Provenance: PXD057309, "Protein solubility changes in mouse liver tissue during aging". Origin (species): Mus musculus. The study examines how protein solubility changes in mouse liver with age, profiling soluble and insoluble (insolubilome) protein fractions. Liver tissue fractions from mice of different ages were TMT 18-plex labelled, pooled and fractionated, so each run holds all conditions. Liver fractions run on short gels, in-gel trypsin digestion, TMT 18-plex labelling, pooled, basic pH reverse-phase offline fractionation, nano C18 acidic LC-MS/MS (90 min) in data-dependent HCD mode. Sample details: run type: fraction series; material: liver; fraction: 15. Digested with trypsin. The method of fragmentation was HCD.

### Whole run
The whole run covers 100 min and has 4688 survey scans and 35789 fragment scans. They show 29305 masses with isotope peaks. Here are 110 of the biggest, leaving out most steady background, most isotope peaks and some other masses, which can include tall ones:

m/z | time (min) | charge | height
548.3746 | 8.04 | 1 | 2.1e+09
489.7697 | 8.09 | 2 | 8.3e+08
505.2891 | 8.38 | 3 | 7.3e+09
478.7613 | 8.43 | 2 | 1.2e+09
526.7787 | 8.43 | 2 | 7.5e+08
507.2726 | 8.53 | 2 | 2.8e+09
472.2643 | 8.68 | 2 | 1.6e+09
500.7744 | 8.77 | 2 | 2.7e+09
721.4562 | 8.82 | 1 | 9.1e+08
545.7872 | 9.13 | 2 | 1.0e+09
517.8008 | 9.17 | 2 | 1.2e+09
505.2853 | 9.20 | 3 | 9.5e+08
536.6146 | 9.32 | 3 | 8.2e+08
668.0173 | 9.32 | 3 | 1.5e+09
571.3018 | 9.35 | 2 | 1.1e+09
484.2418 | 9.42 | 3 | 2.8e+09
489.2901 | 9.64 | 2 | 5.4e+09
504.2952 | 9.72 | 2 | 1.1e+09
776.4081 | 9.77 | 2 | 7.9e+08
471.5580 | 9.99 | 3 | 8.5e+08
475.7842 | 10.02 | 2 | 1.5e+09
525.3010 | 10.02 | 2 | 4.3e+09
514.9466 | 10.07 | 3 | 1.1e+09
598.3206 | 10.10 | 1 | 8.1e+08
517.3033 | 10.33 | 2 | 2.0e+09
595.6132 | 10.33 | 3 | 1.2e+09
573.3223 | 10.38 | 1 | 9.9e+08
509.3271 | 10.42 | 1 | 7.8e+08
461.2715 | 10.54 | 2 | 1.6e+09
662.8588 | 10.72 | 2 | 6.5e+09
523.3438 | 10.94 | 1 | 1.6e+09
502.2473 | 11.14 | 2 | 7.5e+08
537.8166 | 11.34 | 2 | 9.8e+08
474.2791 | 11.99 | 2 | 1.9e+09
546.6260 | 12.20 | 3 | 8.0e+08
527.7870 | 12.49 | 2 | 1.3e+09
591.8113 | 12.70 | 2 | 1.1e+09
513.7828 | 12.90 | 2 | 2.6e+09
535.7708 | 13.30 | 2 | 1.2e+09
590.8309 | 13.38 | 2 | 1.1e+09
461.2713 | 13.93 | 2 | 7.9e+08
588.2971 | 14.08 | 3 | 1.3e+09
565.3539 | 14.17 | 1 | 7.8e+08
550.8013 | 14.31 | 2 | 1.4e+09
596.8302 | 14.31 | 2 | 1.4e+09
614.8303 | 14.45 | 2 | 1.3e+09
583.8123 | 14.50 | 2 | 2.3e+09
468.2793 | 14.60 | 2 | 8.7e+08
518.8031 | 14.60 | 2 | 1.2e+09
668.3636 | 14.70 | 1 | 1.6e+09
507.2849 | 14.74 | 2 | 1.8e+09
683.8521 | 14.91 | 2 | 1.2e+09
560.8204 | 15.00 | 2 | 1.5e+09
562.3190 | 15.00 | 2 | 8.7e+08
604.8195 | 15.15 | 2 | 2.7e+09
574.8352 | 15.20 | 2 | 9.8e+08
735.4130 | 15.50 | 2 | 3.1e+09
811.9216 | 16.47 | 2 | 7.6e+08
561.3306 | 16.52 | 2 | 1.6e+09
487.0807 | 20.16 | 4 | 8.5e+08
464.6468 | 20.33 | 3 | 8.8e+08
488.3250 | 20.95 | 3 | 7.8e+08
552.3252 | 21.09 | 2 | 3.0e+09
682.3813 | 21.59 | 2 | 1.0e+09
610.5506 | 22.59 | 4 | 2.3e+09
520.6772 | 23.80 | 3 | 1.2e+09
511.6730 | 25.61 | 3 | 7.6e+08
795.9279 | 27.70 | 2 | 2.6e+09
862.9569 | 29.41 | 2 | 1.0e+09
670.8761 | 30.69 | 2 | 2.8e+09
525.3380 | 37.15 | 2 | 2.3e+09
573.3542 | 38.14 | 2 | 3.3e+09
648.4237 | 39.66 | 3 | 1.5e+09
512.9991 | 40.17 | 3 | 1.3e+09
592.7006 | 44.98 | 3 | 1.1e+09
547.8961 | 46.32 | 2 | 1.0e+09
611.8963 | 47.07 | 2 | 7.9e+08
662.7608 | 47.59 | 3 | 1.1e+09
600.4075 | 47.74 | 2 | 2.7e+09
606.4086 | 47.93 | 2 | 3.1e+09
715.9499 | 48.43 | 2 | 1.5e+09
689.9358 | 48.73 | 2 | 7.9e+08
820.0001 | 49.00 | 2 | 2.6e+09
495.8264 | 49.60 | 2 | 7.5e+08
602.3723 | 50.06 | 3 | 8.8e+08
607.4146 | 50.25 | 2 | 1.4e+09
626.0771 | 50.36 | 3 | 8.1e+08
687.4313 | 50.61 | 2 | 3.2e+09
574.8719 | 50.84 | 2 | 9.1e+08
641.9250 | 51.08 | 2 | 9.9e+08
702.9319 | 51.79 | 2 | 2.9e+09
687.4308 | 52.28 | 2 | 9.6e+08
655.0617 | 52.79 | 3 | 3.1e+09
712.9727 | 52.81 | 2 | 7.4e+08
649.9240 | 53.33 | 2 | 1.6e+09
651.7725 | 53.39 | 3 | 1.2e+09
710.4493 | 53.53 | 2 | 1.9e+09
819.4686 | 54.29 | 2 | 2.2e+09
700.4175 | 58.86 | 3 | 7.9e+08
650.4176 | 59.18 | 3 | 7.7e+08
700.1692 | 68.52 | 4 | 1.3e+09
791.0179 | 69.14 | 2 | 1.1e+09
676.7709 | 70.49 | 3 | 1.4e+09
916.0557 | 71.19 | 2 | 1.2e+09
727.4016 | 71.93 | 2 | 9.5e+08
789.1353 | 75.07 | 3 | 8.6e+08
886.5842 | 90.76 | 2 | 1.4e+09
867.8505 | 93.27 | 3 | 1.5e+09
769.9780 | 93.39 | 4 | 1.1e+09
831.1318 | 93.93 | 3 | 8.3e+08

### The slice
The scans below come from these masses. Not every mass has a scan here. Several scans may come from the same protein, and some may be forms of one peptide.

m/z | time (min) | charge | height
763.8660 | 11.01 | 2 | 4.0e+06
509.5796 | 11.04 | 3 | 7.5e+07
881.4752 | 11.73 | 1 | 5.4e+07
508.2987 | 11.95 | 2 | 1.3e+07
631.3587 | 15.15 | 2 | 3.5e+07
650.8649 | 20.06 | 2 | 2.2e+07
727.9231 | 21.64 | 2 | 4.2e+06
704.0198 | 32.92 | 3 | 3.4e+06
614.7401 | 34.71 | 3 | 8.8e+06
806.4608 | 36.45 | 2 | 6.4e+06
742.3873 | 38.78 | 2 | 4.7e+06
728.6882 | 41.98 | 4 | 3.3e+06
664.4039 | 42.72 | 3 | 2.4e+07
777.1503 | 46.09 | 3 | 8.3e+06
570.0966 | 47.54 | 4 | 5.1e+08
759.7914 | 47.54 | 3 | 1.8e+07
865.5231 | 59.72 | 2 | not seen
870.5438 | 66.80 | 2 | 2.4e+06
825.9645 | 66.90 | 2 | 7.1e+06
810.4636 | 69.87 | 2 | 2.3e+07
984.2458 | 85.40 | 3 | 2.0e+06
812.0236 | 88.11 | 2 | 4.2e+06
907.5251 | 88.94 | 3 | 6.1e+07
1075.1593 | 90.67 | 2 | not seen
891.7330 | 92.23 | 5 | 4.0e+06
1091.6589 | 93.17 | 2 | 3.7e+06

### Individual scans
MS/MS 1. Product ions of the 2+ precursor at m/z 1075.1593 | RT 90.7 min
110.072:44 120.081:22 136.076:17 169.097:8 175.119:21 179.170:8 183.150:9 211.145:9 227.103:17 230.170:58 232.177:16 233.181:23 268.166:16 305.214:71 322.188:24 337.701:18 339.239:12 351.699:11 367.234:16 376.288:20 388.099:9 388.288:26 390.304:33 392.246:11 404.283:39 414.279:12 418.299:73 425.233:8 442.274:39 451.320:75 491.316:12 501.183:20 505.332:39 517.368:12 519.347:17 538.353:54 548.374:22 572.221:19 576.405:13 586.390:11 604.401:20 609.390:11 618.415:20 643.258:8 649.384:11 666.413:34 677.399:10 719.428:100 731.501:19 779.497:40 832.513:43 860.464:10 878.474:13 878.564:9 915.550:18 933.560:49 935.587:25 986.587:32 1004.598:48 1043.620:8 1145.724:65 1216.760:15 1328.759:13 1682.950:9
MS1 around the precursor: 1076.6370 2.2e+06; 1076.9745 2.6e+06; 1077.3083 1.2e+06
Peak assignments: 451.320 is y1+; 538.353 is y2+; 666.413 is y3+; 779.497 is y4+; 878.564 is y5+; 935.587 is y6+; 1145.724 is y8+; 1216.760 is y9+; 418.299 is b1+; 505.332 is b2+; 604.401 is b3+; 719.428 is b4+; 832.513 is b5+; 933.560 is b6+; 1004.598 is b7+; 649.384 is y3-NH3+; 586.390 is b3-H2O+; 915.550 is b6-H2O+; 986.587 is b7-H2O+; 390.304 is a1+; 576.405 is a3+; 169.097 is int(AP); 183.150 is int(PL-CO); 211.145 is int(PL); 268.166 is int(PLG); 367.234 is int(PLGV); 305.214 is tag ion
Possible peptides:
1. (tmtpro)-LSVDLTAPLGVLQSK(tmtpro) (prob. 99%)

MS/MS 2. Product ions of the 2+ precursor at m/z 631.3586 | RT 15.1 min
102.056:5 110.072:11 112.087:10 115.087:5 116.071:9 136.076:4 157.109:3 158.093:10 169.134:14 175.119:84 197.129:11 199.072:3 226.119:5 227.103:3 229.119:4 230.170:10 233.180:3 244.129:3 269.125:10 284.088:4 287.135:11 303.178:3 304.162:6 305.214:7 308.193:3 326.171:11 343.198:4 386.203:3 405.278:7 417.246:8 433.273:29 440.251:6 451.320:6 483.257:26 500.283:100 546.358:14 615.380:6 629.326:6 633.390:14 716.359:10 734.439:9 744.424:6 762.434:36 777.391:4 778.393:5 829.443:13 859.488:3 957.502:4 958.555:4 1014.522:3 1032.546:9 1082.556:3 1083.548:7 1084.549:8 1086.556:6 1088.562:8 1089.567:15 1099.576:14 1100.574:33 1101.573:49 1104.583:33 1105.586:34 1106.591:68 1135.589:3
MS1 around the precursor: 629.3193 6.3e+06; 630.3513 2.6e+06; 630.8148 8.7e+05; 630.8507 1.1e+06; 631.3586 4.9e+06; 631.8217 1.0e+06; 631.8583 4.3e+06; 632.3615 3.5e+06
Peak assignments: 175.119 is y1+; 304.162 is y2+; 500.283 is y4+; 629.326 is y5+; 716.359 is y6+; 829.443 is y7+; 433.273 is b1+; 546.358 is b2+; 633.390 is b3+; 762.434 is b4+; 859.488 is b5+; 958.555 is b6+; 157.109 is y1-H2O+; 158.093 is y1-NH3+; 287.135 is y2-NH3+; 386.203 is y3-NH3+; 483.257 is y4-NH3+; 615.380 is b3-H2O+; 744.424 is b4-H2O+; 405.278 is a1+; 734.439 is a4+; 169.134 is int(PV-CO); 197.129 is int(PV); 227.103 is int(EP); 229.119 is int(VE); 326.171 is int(EPV); 102.056 is imm. E; 112.087 is imm. R-NH3; 305.214 is tag ion
Possible peptides:
1. (tmtpro)-QLSEPVER (prob. 99%)

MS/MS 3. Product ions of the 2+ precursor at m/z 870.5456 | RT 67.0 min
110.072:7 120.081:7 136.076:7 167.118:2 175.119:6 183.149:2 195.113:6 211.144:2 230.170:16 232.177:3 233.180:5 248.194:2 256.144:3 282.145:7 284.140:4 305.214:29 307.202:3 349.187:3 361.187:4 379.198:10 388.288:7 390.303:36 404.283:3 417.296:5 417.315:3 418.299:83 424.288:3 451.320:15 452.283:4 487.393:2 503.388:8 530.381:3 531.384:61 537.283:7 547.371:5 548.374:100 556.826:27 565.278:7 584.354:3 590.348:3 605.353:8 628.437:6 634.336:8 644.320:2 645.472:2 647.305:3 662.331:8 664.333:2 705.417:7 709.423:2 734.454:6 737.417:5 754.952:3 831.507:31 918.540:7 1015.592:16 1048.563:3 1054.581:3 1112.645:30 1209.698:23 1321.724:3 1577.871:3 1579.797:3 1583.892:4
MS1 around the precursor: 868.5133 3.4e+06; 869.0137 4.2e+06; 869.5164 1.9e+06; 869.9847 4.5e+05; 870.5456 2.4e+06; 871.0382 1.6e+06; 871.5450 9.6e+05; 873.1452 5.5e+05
Peak assignments: 451.320 is y1+; 548.374 is y2+; 734.454 is y3+; 831.507 is y4+; 918.540 is y5+; 1015.592 is y6+; 1112.645 is y7+; 556.826 is y7++; 1209.698 is y8+; 605.353 is y8++; 418.299 is b1+; 531.384 is b2+; 628.437 is b3+; 390.303 is a1+; 503.388 is a2+; 167.118 is int(PP-CO); 183.149 is int(LP-CO); 195.113 is int(PP); 211.144 is int(LP); 256.144 is int(PW-CO); 282.145 is int(PPS); 284.140 is int(PW); 379.198 is int(PPPS); 565.278 is int(PPSPW); 662.331 is int(PPPSPW); 305.214 is tag ion
Possible peptides:
1. (tmtpro)-ILPPPSPWPK(tmtpro) (prob. 99%)

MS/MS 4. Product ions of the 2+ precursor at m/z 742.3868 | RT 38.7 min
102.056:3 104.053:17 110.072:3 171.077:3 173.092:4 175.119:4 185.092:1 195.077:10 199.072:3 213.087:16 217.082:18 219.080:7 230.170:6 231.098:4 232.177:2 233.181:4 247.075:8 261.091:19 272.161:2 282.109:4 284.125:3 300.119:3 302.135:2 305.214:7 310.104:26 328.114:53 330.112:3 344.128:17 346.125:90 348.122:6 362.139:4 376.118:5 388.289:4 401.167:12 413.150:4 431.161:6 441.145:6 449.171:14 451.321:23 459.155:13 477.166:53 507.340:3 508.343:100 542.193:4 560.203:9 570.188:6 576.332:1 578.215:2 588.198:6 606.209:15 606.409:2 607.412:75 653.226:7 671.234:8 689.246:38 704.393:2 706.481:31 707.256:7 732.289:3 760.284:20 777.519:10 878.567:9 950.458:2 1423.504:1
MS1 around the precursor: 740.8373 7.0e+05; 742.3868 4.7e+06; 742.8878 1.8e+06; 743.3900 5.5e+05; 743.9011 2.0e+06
Peak assignments: 451.321 is y1+; 508.343 is y2+; 607.412 is y3+; 706.481 is y4+; 777.519 is y5+; 878.567 is y6+; 231.098 is b2+; 346.125 is b3+; 477.166 is b4+; 606.209 is b5+; 707.256 is b6+; 213.087 is b2-H2O+; 328.114 is b3-H2O+; 459.155 is b4-H2O+; 588.198 is b5-H2O+; 689.246 is b6-H2O+; 760.284 is b7-H2O+; 102.056 is a1+; 449.171 is a4+; 578.215 is a5+; 173.092 is int(TA); 199.072 is int(TD-H2O); 217.082 is int(TD); 219.080 is int(DM-CO); 247.075 is int(DM); 261.091 is int(ME); 272.161 is int(TAV); 284.125 is int(ETA-H2O); 302.135 is int(ETA); 330.112 is int(TDM-H2O); 344.128 is int(MET-H2O); 348.122 is int(TDM); 362.139 is int(MET); 376.118 is int(DME); 104.053 is imm. M; 305.214 is tag ion
Possible peptides:
1. (ac)-STDMETAVVGK(tmtpro) (prob. 99%)

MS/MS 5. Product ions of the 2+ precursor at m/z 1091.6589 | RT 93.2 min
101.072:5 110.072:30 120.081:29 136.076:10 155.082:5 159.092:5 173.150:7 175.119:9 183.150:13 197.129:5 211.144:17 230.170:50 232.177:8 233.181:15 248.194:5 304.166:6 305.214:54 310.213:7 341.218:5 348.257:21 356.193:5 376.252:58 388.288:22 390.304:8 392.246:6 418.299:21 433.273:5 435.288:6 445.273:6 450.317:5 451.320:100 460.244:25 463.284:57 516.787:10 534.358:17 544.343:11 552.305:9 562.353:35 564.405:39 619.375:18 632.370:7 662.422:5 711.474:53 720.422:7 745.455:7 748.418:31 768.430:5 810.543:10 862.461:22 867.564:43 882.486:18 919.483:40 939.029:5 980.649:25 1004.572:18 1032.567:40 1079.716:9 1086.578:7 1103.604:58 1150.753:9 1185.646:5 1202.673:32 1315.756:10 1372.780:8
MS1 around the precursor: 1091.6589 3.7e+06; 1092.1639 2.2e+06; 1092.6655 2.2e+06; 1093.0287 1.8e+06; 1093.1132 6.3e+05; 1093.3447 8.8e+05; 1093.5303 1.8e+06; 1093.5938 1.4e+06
Peak assignments: 451.320 is y1+; 564.405 is y2+; 711.474 is y3+; 810.543 is y4+; 867.564 is y5+; 980.649 is y6+; 1079.716 is y7+; 1150.753 is y8+; 376.252 is b1+; 463.284 is b2+; 562.353 is b3+; 619.375 is b4+; 748.418 is b5+; 862.461 is b6+; 919.483 is b7+; 1032.567 is b8+; 1103.604 is b9+; 1202.673 is b10+; 1315.756 is b11+; 1372.780 is b12+; 445.273 is b2-H2O+; 544.343 is b3-H2O+; 1086.578 is b9-NH3+; 1185.646 is b10-NH3+; 348.257 is a1+; 435.288 is a2+; 534.358 is a3+; 720.422 is a5+; 1004.572 is a8+; 304.166 is int(GVF); 341.218 is int(GLAV); 356.193 is int(NGLA); 120.081 is imm. F; 305.214 is tag ion
Possible peptides:
1. (tmtpro)-ASVGENGLAVIGVFLK(tmtpro) (prob. 99%)

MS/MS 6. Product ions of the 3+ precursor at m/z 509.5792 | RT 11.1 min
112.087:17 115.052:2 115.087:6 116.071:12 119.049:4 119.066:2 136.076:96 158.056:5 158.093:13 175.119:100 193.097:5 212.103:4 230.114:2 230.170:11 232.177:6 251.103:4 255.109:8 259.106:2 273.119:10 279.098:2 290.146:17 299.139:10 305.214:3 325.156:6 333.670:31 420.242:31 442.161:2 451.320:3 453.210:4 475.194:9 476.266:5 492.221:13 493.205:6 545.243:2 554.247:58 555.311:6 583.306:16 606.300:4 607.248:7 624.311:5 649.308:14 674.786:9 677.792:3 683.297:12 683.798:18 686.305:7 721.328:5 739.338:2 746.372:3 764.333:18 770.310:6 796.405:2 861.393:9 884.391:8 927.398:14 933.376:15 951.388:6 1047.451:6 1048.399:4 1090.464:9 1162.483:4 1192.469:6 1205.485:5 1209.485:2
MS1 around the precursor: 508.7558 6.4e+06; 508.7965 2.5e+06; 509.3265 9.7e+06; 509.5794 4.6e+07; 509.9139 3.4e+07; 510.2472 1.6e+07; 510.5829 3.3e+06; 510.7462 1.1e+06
Peak assignments: 175.119 is y1+; 290.146 is y2+; 453.210 is y3+; 333.670 is y5++; 554.247 is y8++; 420.242 is b1+; 583.306 is b2+; 746.372 is b3+; 861.393 is b4+; 158.093 is y1-NH3+; 273.119 is y2-NH3+; 492.221 is y4-H2O+; 493.205 is y4-NH3+; 649.308 is y5-NH3+; 325.156 is y5-NH3++; 764.333 is y6-NH3+; 927.398 is y7-NH3+; 1090.464 is y8-NH3+; 545.243 is y8-H2O++; 555.311 is a2+; 251.103 is int(YD-CO); 279.098 is int(YD); 442.161 is int(YYD); 112.087 is imm. R-NH3; 136.076 is imm. Y; 305.214 is tag ion
Possible peptides:
1. (tmtpro)-DYYDRGYDR (prob. 99%)

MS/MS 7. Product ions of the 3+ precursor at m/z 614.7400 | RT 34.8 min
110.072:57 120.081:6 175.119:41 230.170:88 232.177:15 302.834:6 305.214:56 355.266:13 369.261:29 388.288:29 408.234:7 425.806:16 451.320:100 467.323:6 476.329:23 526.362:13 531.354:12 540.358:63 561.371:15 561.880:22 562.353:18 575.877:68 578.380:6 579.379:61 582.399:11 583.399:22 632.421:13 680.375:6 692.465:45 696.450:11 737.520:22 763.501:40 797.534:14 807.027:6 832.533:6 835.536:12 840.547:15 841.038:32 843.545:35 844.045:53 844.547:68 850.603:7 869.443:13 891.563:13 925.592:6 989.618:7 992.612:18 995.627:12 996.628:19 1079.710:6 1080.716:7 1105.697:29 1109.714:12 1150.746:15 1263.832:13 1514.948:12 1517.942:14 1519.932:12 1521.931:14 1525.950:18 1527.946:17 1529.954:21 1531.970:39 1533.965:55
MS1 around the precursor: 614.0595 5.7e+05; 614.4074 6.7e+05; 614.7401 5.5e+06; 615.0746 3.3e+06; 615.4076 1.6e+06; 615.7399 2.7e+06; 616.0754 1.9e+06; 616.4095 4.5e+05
Peak assignments: 451.320 is y1+; 579.379 is y2+; 692.465 is y3+; 763.501 is y4+; 891.563 is y5+; 992.612 is y6+; 1105.697 is y7+; 737.520 is b1+; 369.261 is b1++; 850.603 is b2+; 425.806 is b2++; 476.329 is b3++; 1079.710 is b4+; 540.358 is b4++; 1150.746 is b5+; 575.877 is b5++; 1263.832 is b6+; 632.421 is b6++; 696.450 is b7++; 561.371 is y2-H2O+; 562.353 is y2-NH3+; 467.323 is b3-H2O++; 531.354 is b4-H2O++; 305.214 is tag ion; 1080.716 is b4+ 13C
Possible peptides:
1. (tmtpro)-K(tmtpro)LTQAIQK(tmtpro) (prob. 99%)

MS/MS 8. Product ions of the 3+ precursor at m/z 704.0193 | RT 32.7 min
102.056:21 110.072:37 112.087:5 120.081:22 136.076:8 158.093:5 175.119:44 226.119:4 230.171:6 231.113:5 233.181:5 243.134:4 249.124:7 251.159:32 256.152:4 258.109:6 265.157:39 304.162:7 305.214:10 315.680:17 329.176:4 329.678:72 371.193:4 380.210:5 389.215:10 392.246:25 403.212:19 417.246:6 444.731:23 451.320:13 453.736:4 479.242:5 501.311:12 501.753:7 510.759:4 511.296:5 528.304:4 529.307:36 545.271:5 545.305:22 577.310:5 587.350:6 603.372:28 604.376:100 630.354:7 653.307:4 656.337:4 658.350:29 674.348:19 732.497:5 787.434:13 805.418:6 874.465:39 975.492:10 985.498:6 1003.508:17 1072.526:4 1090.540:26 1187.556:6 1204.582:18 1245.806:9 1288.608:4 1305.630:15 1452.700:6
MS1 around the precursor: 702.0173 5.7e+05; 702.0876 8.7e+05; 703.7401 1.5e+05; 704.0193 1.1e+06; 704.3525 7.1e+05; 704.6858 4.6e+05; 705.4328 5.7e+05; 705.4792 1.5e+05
Peak assignments: 175.119 is y1+; 304.162 is y2+; 417.246 is y3+; 545.305 is y4+; 674.348 is y5+; 787.434 is y6+; 874.465 is y7+; 1003.508 is y8+; 1090.540 is y9+; 1204.582 is y10+; 1305.630 is y11+; 1452.700 is y12+; 392.246 is b1+; 529.307 is b2+; 265.157 is b2++; 658.350 is b3+; 329.678 is b3++; 805.418 is b4+; 403.212 is b4++; 453.736 is b5++; 510.759 is b6++; 158.093 is y1-NH3+; 656.337 is y5-H2O+; 985.498 is y8-H2O+; 1072.526 is y9-H2O+; 1187.556 is y10-NH3+; 1288.608 is y11-NH3+; 511.296 is b2-H2O+; 256.152 is b2-H2O++; 444.731 is b5-H2O++; 501.753 is b6-H2O++; 545.271 is b7-H2O++; 501.311 is a2+; 630.354 is a3+; 231.113 is int(FT-H2O); 243.134 is int(LE); 249.124 is int(FT); 258.109 is int(EQ); 371.193 is int(LEQ); 102.056 is imm. E; 110.072 is imm. H; 112.087 is imm. R-NH3; 120.081 is imm. F; 305.214 is tag ion
Possible peptides:
1. (tmtpro)-SHEFTNSESLEQLER (prob. 99%)

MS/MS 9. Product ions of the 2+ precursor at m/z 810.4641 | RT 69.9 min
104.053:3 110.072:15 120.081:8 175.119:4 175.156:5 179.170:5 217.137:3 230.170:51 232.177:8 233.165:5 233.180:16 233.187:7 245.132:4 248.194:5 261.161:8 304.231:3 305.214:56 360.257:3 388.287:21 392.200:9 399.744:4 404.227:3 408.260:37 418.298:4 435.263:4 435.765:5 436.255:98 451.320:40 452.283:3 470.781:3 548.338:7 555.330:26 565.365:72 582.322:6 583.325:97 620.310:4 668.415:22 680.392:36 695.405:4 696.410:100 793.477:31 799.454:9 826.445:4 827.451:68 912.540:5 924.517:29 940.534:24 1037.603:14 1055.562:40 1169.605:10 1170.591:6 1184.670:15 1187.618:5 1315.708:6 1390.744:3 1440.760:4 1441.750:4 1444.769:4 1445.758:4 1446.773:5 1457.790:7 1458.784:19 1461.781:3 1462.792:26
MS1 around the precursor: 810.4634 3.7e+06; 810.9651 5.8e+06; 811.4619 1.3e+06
Peak assignments: 451.320 is y1+; 565.365 is y2+; 680.392 is y3+; 793.477 is y4+; 924.517 is y5+; 1037.603 is y6+; 1184.670 is y7+; 436.255 is b1+; 583.325 is b2+; 696.410 is b3+; 827.451 is b4+; 940.534 is b5+; 1055.562 is b6+; 1169.605 is b7+; 548.338 is y2-NH3+; 408.260 is a1+; 555.330 is a2+; 668.415 is a3+; 799.454 is a4+; 912.540 is a5+; 217.137 is int(LM-CO); 233.165 is int(FL-CO); 245.132 is int(LM); 261.161 is int(FL); 392.200 is int(FLM); 104.053 is imm. M; 120.081 is imm. F; 305.214 is tag ion
Possible peptides:
1. (tmtpro)-MFLMLDNK(tmtpro) (prob. 99%)

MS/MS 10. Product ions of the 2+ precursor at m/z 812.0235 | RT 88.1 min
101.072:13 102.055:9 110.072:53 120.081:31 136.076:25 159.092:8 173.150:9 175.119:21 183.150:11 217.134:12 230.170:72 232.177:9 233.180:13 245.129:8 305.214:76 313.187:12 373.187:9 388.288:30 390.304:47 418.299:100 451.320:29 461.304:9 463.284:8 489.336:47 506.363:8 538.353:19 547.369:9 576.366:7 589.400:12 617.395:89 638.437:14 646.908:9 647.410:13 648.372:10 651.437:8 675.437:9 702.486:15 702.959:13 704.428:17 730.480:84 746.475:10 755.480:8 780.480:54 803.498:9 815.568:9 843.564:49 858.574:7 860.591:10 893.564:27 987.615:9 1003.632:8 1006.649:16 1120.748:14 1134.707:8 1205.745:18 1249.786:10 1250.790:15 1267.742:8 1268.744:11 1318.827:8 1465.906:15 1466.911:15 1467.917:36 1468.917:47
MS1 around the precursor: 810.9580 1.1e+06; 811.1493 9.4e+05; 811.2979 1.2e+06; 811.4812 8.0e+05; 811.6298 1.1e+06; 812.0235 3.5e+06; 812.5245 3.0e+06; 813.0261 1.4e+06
Peak assignments: 780.480 is y4+; 893.564 is y5+; 1006.649 is y6+; 1134.707 is y7+; 1205.745 is y8+; 418.299 is b1+; 489.336 is b2+; 617.395 is b3+; 730.480 is b4+; 843.564 is b5+; 638.437 is b6++; 702.959 is b7++; 746.475 is b8++; 390.304 is a1+; 589.400 is a3+; 702.486 is a4+; 815.568 is a5+; 313.187 is int(AQL); 675.437 is int(IK(tmtpro)E); 101.072 is imm. Q; 102.055 is imm. E; 305.214 is tag ion
Possible peptides:
1. (tmtpro)-LAQLIK(tmtpro)ESL (prob. 99%)

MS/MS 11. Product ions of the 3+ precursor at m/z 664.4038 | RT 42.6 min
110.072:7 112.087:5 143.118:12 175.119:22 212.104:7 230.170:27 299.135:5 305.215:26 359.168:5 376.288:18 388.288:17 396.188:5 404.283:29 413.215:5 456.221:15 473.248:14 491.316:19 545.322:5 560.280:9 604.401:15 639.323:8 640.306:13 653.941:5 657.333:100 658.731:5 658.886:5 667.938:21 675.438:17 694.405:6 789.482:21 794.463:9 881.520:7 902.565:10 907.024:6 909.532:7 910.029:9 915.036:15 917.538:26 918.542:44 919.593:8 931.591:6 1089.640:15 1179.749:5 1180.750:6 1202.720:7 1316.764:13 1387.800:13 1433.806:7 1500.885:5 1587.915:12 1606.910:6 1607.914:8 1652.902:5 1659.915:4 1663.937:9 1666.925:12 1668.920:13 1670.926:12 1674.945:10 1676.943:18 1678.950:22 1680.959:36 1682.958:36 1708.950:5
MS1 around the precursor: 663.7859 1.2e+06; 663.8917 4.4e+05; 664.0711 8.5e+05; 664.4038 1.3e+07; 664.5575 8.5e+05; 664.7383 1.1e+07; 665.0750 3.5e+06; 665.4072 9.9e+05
Peak assignments: 175.119 is y1+; 473.248 is y4+; 560.280 is y5+; 657.333 is y6+; 1089.640 is y7+; 545.322 is y7++; 1202.720 is y8+; 1316.764 is y9+; 658.886 is y9++; 1387.800 is y10+; 694.405 is y10++; 1500.885 is y11+; 1587.915 is y12+; 794.463 is y12++; 404.283 is b1+; 491.316 is b2+; 604.401 is b3+; 675.438 is b4+; 789.482 is b5+; 902.565 is b6+; 667.938 is b7++; 359.168 is y3-NH3+; 456.221 is y4-NH3+; 639.323 is y6-H2O+; 640.306 is y6-NH3+; 376.288 is a1+; 658.731 is parent-NH3+++; 212.104 is int(PN); 299.135 is int(SPN); 396.188 is int(PSPN); 112.087 is imm. R-NH3; 305.215 is tag ion
Possible peptides:
1. (tmtpro)-VSLANLK(tmtpro)PSPNSR (prob. 99%)

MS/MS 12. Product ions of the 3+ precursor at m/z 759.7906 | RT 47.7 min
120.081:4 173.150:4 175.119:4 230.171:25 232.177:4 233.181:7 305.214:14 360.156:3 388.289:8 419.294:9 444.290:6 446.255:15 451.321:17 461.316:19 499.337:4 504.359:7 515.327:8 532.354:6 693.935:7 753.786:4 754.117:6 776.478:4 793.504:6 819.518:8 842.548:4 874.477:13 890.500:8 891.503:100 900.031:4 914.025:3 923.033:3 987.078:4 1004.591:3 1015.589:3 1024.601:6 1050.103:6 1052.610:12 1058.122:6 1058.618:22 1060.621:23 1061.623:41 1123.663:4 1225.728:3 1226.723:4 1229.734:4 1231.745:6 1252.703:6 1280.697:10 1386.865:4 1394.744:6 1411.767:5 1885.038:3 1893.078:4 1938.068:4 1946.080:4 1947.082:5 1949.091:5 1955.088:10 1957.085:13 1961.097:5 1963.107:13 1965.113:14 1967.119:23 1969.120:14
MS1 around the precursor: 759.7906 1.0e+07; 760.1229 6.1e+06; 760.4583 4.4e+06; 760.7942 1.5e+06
Peak assignments: 451.321 is y1+; 499.337 is y3++; 1386.865 is y6+; 693.935 is y6++; 461.316 is b1+; 532.354 is b2+; 776.478 is b4+; 891.503 is b5+; 446.255 is b5++; 1004.591 is b6+; 1280.697 is b8+; 1394.744 is b9+; 914.025 is b10++; 900.031 is y10-H2O++; 515.327 is b2-NH3+; 874.477 is b5-NH3+; 504.359 is a2+; 1252.703 is a8+; 753.786 is parent-H2O+++; 754.117 is parent-NH3+++; 360.156 is int(PFD); 120.081 is imm. F; 305.214 is tag ion
Possible peptides:
1. (tmtpro)-RAPFDLFENK(tmtpro)K(tmtpro) (prob. 99%)

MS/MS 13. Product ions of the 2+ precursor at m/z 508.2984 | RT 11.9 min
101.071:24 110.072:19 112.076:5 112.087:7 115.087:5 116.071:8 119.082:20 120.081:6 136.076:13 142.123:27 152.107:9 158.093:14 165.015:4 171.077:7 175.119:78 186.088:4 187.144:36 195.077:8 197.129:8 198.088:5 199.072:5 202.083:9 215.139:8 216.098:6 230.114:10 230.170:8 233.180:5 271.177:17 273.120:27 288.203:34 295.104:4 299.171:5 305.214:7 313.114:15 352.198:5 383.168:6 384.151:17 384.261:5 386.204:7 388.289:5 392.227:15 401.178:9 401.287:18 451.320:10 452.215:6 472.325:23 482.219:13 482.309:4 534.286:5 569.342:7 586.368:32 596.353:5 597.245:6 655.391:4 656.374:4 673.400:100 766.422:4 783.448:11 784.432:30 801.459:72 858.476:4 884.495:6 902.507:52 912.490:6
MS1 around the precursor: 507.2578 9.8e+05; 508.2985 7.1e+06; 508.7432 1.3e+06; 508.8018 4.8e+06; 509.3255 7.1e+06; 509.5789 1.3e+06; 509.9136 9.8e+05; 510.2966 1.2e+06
Peak assignments: 175.119 is y1+; 482.309 is y4+; 596.353 is y6+; 534.286 is b3+; 158.093 is y1-NH3+; 352.198 is y3-NH3+; 112.087 is imm. R-NH3; 305.214 is tag ion
Possible peptides:
1. (tmtpro)-DGGIPPR (prob. 25%)

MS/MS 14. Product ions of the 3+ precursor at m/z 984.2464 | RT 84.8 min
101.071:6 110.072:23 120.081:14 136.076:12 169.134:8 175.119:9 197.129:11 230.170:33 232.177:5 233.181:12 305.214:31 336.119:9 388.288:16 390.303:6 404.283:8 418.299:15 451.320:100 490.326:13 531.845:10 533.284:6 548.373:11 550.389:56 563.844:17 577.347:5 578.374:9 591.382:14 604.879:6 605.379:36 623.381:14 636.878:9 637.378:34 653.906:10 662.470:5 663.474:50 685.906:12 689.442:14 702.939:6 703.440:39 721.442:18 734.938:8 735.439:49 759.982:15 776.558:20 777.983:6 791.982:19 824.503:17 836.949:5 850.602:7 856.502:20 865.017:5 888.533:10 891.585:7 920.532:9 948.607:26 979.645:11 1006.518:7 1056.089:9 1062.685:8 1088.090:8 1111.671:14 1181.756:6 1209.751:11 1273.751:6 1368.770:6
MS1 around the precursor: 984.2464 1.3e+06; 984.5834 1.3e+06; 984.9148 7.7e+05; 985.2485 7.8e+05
Peak assignments: 451.320 is y1+; 550.389 is y2+; 663.474 is y3+; 776.558 is y4+; 891.585 is y5+; 948.607 is y6+; 1111.671 is y7+; 1368.770 is y9+; 418.299 is b1+; 850.602 is b2+; 979.645 is b3+; 490.326 is b3++; 563.844 is b4++; 1273.751 is b5+; 637.378 is b5++; 685.906 is b6++; 735.439 is b7++; 791.982 is b8++; 856.502 is b9++; 920.532 is b10++; 1088.090 is b13++; 1062.685 is b4-CH4SO+; 1209.751 is b5-CH4SO+; 390.303 is a1+; 169.134 is int(PV-CO); 197.129 is int(PV); 336.119 is int(YGD); 101.071 is imm. Q; 120.081 is imm. F; 136.076 is imm. Y; 305.214 is tag ion
Possible peptides:
1. (tmtpro)-LK(tmtpro)EM(ox)FPVIEQYGDILVK(tmtpro) (prob. 99%)

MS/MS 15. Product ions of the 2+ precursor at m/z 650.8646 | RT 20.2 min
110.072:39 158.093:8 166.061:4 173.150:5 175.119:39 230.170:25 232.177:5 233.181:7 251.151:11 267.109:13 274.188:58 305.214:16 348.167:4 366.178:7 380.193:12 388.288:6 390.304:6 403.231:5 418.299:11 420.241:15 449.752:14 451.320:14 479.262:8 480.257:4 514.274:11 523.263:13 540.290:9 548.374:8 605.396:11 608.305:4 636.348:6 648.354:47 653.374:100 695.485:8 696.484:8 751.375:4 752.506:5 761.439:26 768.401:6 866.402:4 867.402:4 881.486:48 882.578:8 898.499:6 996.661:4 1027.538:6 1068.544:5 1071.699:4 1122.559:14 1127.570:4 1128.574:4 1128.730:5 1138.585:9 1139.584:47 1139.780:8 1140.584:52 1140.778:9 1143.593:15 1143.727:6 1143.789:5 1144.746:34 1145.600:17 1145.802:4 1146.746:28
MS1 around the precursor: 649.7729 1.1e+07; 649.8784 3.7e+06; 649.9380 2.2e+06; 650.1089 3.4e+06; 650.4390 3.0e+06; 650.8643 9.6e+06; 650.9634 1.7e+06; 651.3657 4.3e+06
Peak assignments: 175.119 is y1+; 274.188 is y2+; 403.231 is y3+; 540.290 is y4+; 653.374 is y5+; 768.401 is y6+; 881.486 is y7+; 420.241 is b1+; 648.354 is b3+; 761.439 is b4+; 898.499 is b5+; 449.752 is b5++; 1027.538 is b6+; 514.274 is b6++; 158.093 is y1-NH3+; 523.263 is y4-NH3+; 636.348 is y5-NH3+; 751.375 is y6-NH3+; 251.151 is int(IH); 267.109 is int(HE); 366.178 is int(DIH); 380.193 is int(IHE); 479.262 is int(IDIH); 110.072 is imm. H; 305.214 is tag ion
Possible peptides:
1. (tmtpro)-DIDIHEVR (prob. 99%)

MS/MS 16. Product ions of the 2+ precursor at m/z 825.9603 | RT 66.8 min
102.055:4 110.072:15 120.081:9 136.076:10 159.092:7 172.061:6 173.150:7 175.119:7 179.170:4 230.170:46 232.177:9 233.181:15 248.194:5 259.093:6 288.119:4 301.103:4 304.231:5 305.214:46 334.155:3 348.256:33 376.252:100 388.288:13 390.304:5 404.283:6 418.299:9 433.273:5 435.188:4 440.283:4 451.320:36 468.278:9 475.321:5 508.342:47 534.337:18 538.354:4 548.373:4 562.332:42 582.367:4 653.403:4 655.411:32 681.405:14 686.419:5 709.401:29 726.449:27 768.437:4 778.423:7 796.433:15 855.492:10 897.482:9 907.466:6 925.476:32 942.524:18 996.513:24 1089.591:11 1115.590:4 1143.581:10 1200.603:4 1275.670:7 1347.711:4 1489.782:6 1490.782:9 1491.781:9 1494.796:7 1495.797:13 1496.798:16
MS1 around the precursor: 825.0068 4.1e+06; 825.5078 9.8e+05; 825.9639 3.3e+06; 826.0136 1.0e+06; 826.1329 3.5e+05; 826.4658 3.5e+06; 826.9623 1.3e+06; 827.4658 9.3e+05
Peak assignments: 451.320 is y1+; 508.342 is y2+; 655.411 is y3+; 726.449 is y4+; 855.492 is y5+; 942.524 is y6+; 1089.591 is y7+; 1275.670 is y8+; 376.252 is b1+; 562.332 is b2+; 709.401 is b3+; 796.433 is b4+; 925.476 is b5+; 996.513 is b6+; 1143.581 is b7+; 1200.603 is b8+; 778.423 is b4-H2O+; 907.466 is b5-H2O+; 348.256 is a1+; 534.337 is a2+; 681.405 is a3+; 768.437 is a4+; 897.482 is a5+; 1115.590 is a7+; 288.119 is int(SEA); 334.155 is int(WF); 435.188 is int(FSEA); 102.055 is imm. E; 120.081 is imm. F; 159.092 is imm. W; 305.214 is tag ion
Possible peptides:
1. (tmtpro)-AWFSEAFGK(tmtpro) (prob. 99%)

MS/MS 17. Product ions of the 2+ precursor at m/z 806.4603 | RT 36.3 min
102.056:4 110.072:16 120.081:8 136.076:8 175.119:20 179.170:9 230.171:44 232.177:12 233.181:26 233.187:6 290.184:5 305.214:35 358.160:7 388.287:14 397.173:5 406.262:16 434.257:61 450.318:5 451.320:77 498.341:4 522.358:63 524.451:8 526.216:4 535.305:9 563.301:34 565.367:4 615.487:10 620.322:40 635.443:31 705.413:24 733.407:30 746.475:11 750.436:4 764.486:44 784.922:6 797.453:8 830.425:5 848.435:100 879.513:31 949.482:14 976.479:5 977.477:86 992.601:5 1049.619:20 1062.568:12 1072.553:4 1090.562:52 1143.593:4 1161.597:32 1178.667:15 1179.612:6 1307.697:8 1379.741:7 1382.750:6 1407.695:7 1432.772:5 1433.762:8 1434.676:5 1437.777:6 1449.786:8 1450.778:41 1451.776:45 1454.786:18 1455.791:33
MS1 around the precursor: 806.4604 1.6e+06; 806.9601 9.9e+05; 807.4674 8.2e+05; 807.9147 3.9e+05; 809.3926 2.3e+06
Peak assignments: 451.320 is y1+; 522.358 is y2+; 635.443 is y3+; 764.486 is y4+; 879.513 is y5+; 992.601 is y6+; 1049.619 is y7+; 1178.667 is y8+; 434.257 is b1+; 563.301 is b2+; 620.322 is b3+; 733.407 is b4+; 848.435 is b5+; 977.477 is b6+; 1090.562 is b7+; 1161.597 is b8+; 746.475 is y4-H2O+; 830.425 is b5-H2O+; 1072.553 is b7-H2O+; 1143.593 is b8-H2O+; 406.262 is a1+; 535.305 is a2+; 705.413 is a4+; 949.482 is a6+; 1062.568 is a7+; 797.453 is parent-H2O++; 358.160 is int(IDE); 102.056 is imm. E; 305.214 is tag ion
Possible peptides:
1. (tmtpro)-EEGIDELAK(tmtpro) (prob. 99%)

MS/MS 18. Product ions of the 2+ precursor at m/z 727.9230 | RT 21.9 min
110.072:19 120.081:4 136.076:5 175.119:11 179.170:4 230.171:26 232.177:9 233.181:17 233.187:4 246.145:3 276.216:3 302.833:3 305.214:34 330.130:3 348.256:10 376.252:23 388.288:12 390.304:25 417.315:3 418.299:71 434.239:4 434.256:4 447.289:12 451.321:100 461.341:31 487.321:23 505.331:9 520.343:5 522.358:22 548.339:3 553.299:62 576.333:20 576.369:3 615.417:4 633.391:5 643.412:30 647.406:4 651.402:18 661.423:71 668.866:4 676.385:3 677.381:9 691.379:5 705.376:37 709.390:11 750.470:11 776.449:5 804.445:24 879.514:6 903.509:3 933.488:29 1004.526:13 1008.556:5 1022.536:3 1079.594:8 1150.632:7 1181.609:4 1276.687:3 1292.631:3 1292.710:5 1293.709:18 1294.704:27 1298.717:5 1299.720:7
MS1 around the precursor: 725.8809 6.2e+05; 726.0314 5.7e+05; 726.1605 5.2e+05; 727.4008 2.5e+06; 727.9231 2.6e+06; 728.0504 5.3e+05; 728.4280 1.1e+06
Peak assignments: 451.321 is y1+; 522.358 is y2+; 651.402 is y3+; 750.470 is y4+; 879.514 is y5+; 1008.556 is y6+; 1079.594 is y7+; 376.252 is b1+; 447.289 is b2+; 576.333 is b3+; 705.376 is b4+; 804.445 is b5+; 933.488 is b6+; 1004.526 is b7+; 505.331 is y2-NH3+; 633.391 is y3-H2O+; 348.256 is a1+; 548.339 is a3+; 677.381 is a4+; 776.449 is a5+; 330.130 is int(AEE); 305.214 is tag ion
Possible peptides:
1. (tmtpro)-AAEEVEAK(tmtpro) (prob. 99%)

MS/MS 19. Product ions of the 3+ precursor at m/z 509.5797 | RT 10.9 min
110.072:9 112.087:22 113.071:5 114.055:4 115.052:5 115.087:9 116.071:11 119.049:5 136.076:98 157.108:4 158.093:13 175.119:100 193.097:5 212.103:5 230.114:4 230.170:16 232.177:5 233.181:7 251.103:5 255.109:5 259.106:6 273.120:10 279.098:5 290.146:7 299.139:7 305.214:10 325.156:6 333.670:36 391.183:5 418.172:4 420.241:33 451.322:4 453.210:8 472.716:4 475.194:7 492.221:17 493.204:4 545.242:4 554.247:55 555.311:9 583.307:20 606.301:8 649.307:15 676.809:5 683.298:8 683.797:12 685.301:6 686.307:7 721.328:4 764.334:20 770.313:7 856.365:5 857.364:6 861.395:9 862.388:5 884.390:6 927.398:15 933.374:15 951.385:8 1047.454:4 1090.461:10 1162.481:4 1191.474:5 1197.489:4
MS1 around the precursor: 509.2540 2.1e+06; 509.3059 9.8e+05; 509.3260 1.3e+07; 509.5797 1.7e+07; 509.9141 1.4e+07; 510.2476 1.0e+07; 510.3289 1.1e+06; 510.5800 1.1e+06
The same precursor as scan 6 and at about the same time. Recurring here: that scan's b1+, b2+, b4+, y1+, y2+, y3+, y5++ and y8++.
Peak assignments: 175.119 is y1+; 290.146 is y2+; 453.210 is y3+; 333.670 is y5++; 391.183 is y6++; 472.716 is y7++; 554.247 is y8++; 420.241 is b1+; 583.307 is b2+; 861.395 is b4+; 676.809 is b8++; 157.108 is y1-H2O+; 158.093 is y1-NH3+; 273.120 is y2-NH3+; 492.221 is y4-H2O+; 493.204 is y4-NH3+; 649.307 is y5-NH3+; 325.156 is y5-NH3++; 764.334 is y6-NH3+; 927.398 is y7-NH3+; 1090.461 is y8-NH3+; 545.242 is y8-H2O++; 555.311 is a2+; 251.103 is int(YD-CO); 279.098 is int(YD); 112.087 is imm. R-NH3; 136.076 is imm. Y; 305.214 is tag ion
Possible peptides:
1. (tmtpro)-DYYDRGYDR (prob. 99%)

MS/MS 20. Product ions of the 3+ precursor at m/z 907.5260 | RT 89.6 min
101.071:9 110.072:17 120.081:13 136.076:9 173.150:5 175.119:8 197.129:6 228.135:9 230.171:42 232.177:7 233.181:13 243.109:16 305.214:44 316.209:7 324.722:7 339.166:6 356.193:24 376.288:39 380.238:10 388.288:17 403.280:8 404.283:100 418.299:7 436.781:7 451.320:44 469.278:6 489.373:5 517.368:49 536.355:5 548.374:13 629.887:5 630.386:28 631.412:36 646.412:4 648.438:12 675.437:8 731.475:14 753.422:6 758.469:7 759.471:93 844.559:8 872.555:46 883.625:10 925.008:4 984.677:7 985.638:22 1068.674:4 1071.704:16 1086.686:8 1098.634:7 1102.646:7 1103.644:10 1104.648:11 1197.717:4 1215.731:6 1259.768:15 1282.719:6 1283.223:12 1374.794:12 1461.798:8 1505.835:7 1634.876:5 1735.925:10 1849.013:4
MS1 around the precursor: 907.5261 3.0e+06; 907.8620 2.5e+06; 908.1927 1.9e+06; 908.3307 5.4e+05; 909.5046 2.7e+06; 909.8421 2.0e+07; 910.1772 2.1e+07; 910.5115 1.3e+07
Peak assignments: 451.320 is y1+; 883.625 is y2+; 984.677 is y3+; 1071.704 is y4+; 536.355 is y4++; 1259.768 is y6+; 630.386 is y6++; 1374.794 is y7+; 1505.835 is y8+; 753.422 is y8++; 1634.876 is y9+; 1735.925 is y10+; 1849.013 is y11+; 925.008 is y11++; 404.283 is b1+; 517.368 is b2+; 631.412 is b3+; 759.471 is b4+; 872.555 is b5+; 985.638 is b6+; 1086.686 is b7+; 1215.731 is b8+; 1461.798 is b10+; 1068.674 is b7-H2O+; 1197.717 is b8-H2O+; 376.288 is a1+; 489.373 is a2+; 731.475 is a4+; 844.559 is a5+; 228.135 is int(IN); 243.109 is int(NQ); 356.193 is int(INQ); 469.278 is int(INQI); 101.071 is imm. Q; 305.214 is tag ion
Possible peptides:
1. (tmtpro)-VINQILTEMDGMSTK(tmtpro)K(tmtpro) (prob. 99%)

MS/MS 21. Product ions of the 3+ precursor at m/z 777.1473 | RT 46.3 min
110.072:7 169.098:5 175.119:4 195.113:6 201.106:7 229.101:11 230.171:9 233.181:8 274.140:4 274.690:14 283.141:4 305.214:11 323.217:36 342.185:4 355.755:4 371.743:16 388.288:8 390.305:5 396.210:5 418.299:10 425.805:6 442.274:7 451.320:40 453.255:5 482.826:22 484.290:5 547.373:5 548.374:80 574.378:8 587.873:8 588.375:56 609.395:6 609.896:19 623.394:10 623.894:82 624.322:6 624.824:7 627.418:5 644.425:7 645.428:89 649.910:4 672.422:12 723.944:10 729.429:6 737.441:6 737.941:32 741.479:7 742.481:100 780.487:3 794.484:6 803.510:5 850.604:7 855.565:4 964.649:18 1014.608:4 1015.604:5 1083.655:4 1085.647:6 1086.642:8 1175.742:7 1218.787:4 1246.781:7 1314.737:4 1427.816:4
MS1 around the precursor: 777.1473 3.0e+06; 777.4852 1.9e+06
Peak assignments: 451.320 is y1+; 548.374 is y2+; 274.690 is y2++; 645.428 is y3+; 323.217 is y3++; 742.481 is y4+; 371.743 is y4++; 855.565 is y5+; 1083.655 is y7+; 418.299 is b1+; 850.604 is b2+; 425.805 is b2++; 964.649 is b3+; 482.826 is b3++; 1175.742 is b5+; 588.375 is b5++; 1246.781 is b6+; 623.894 is b6++; 672.422 is b7++; 737.941 is b8++; 794.484 is b9++; 627.418 is y3-H2O+; 729.429 is b8-NH3++; 390.305 is a1+; 1218.787 is a6+; 169.098 is int(AP); 195.113 is int(PP); 201.106 is int(PM-CO); 229.101 is int(PM); 283.141 is int(PNA); 342.185 is int(PML); 624.322 is int(PNAPML); 305.214 is tag ion
Possible peptides:
1. (tmtpro)-LK(tmtpro)NPNAPMLPPPK(tmtpro) (prob. 99%)

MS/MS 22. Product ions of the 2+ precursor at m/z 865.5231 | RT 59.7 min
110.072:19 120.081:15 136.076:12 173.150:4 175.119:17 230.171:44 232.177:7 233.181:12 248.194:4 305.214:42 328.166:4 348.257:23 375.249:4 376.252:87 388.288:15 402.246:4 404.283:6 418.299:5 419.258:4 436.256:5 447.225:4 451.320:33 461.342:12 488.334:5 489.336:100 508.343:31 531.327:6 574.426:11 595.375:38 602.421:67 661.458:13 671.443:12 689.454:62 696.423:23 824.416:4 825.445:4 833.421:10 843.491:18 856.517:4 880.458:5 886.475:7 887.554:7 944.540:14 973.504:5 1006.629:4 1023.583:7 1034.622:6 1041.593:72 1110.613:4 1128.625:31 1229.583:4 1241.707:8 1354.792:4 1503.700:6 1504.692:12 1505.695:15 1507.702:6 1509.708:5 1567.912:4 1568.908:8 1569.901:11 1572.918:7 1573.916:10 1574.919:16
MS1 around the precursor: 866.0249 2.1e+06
Peak assignments: 451.320 is y1+; 508.343 is y2+; 595.375 is y3+; 696.423 is y4+; 843.491 is y5+; 944.540 is y6+; 1041.593 is y7+; 1128.625 is y8+; 1241.707 is y9+; 1354.792 is y10+; 376.252 is b1+; 489.336 is b2+; 602.421 is b3+; 689.454 is b4+; 887.554 is b6+; 1034.622 is b7+; 1023.583 is y7-H2O+; 1110.613 is y8-H2O+; 671.443 is b4-H2O+; 348.257 is a1+; 461.342 is a2+; 574.426 is a3+; 661.458 is a4+; 1006.629 is a7+; 856.517 is parent-H2O++; 447.225 is int(PTFT); 120.081 is imm. F; 305.214 is tag ion
Possible peptides:
1. (tmtpro)-ALLSPTFTSGK(tmtpro) (prob. 99%)

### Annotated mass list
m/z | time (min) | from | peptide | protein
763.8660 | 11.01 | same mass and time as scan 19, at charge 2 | (tmtpro)-DYYDRGYDR | Tra2b
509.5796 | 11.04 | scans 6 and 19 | (tmtpro)-DYYDRGYDR | Tra2b
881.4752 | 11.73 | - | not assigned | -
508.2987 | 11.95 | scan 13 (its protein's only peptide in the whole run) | (tmtpro)-DGGIPPR (only a guess) | Pcdhac1, if the peptide is right (rests on one peptide)
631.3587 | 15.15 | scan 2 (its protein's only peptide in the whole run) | (tmtpro)-QLSEPVER | Larp4b (rests on one peptide)
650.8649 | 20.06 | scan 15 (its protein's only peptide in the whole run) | (tmtpro)-DIDIHEVR | Hnrnpu (rests on one peptide)
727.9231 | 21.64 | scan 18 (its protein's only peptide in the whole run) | (tmtpro)-AAEEVEAK(tmtpro) | Chchd3 (rests on one peptide)
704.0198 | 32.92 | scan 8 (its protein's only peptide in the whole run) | (tmtpro)-SHEFTNSESLEQLER | Parp12 (rests on one peptide)
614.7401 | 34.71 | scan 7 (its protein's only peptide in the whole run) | (tmtpro)-K(tmtpro)LTQAIQK(tmtpro) | Mrps18b (rests on one peptide)
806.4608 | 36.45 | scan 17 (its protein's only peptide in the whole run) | (tmtpro)-EEGIDELAK(tmtpro) | Psph (rests on one peptide)
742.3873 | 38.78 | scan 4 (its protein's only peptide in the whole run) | (ac)-STDMETAVVGK(tmtpro) | Tmem176a (rests on one peptide)
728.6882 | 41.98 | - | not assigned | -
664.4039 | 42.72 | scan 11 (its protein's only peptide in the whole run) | (tmtpro)-VSLANLK(tmtpro)PSPNSR | Mrpl15 (rests on one peptide)
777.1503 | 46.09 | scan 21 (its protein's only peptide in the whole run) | (tmtpro)-LK(tmtpro)NPNAPMLPPPK(tmtpro) | U2surp (rests on one peptide)
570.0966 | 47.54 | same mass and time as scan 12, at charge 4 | (tmtpro)-RAPFDLFENK(tmtpro)K(tmtpro) | Hsp90ab1
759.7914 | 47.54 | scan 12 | (tmtpro)-RAPFDLFENK(tmtpro)K(tmtpro) | Hsp90ab1
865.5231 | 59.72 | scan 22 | (tmtpro)-ALLSPTFTSGK(tmtpro) | Cyp3a11 (or a close relative)
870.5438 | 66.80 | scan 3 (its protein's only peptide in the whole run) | (tmtpro)-ILPPPSPWPK(tmtpro) | Gga2 (rests on one peptide)
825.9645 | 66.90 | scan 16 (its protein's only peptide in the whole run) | (tmtpro)-AWFSEAFGK(tmtpro) | Apoc1 (rests on one peptide)
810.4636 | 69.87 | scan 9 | (tmtpro)-MFLMLDNK(tmtpro) | Stat1
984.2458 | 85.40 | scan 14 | (tmtpro)-LK(tmtpro)EM(ox)FPVIEQYGDILVK(tmtpro) | Cyp3a11 (or a close relative)
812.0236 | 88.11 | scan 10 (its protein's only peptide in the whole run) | (tmtpro)-LAQLIK(tmtpro)ESL | Aadat (rests on one peptide)
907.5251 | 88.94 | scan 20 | (tmtpro)-VINQILTEMDGMSTK(tmtpro)K(tmtpro) | Vcp
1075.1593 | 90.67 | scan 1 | (tmtpro)-LSVDLTAPLGVLQSK(tmtpro) | Mybbp1a
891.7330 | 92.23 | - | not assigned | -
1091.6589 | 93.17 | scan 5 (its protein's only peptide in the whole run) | (tmtpro)-ASVGENGLAVIGVFLK(tmtpro) | Ca5a (rests on one peptide)

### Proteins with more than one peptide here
- Scans 14 and 22: 2 peptides of Cytochrome P450 3A11 (Cyp3a11, Q64459). These scans cover residues 131-158 of its 504 residues. Each could also come from a close relative.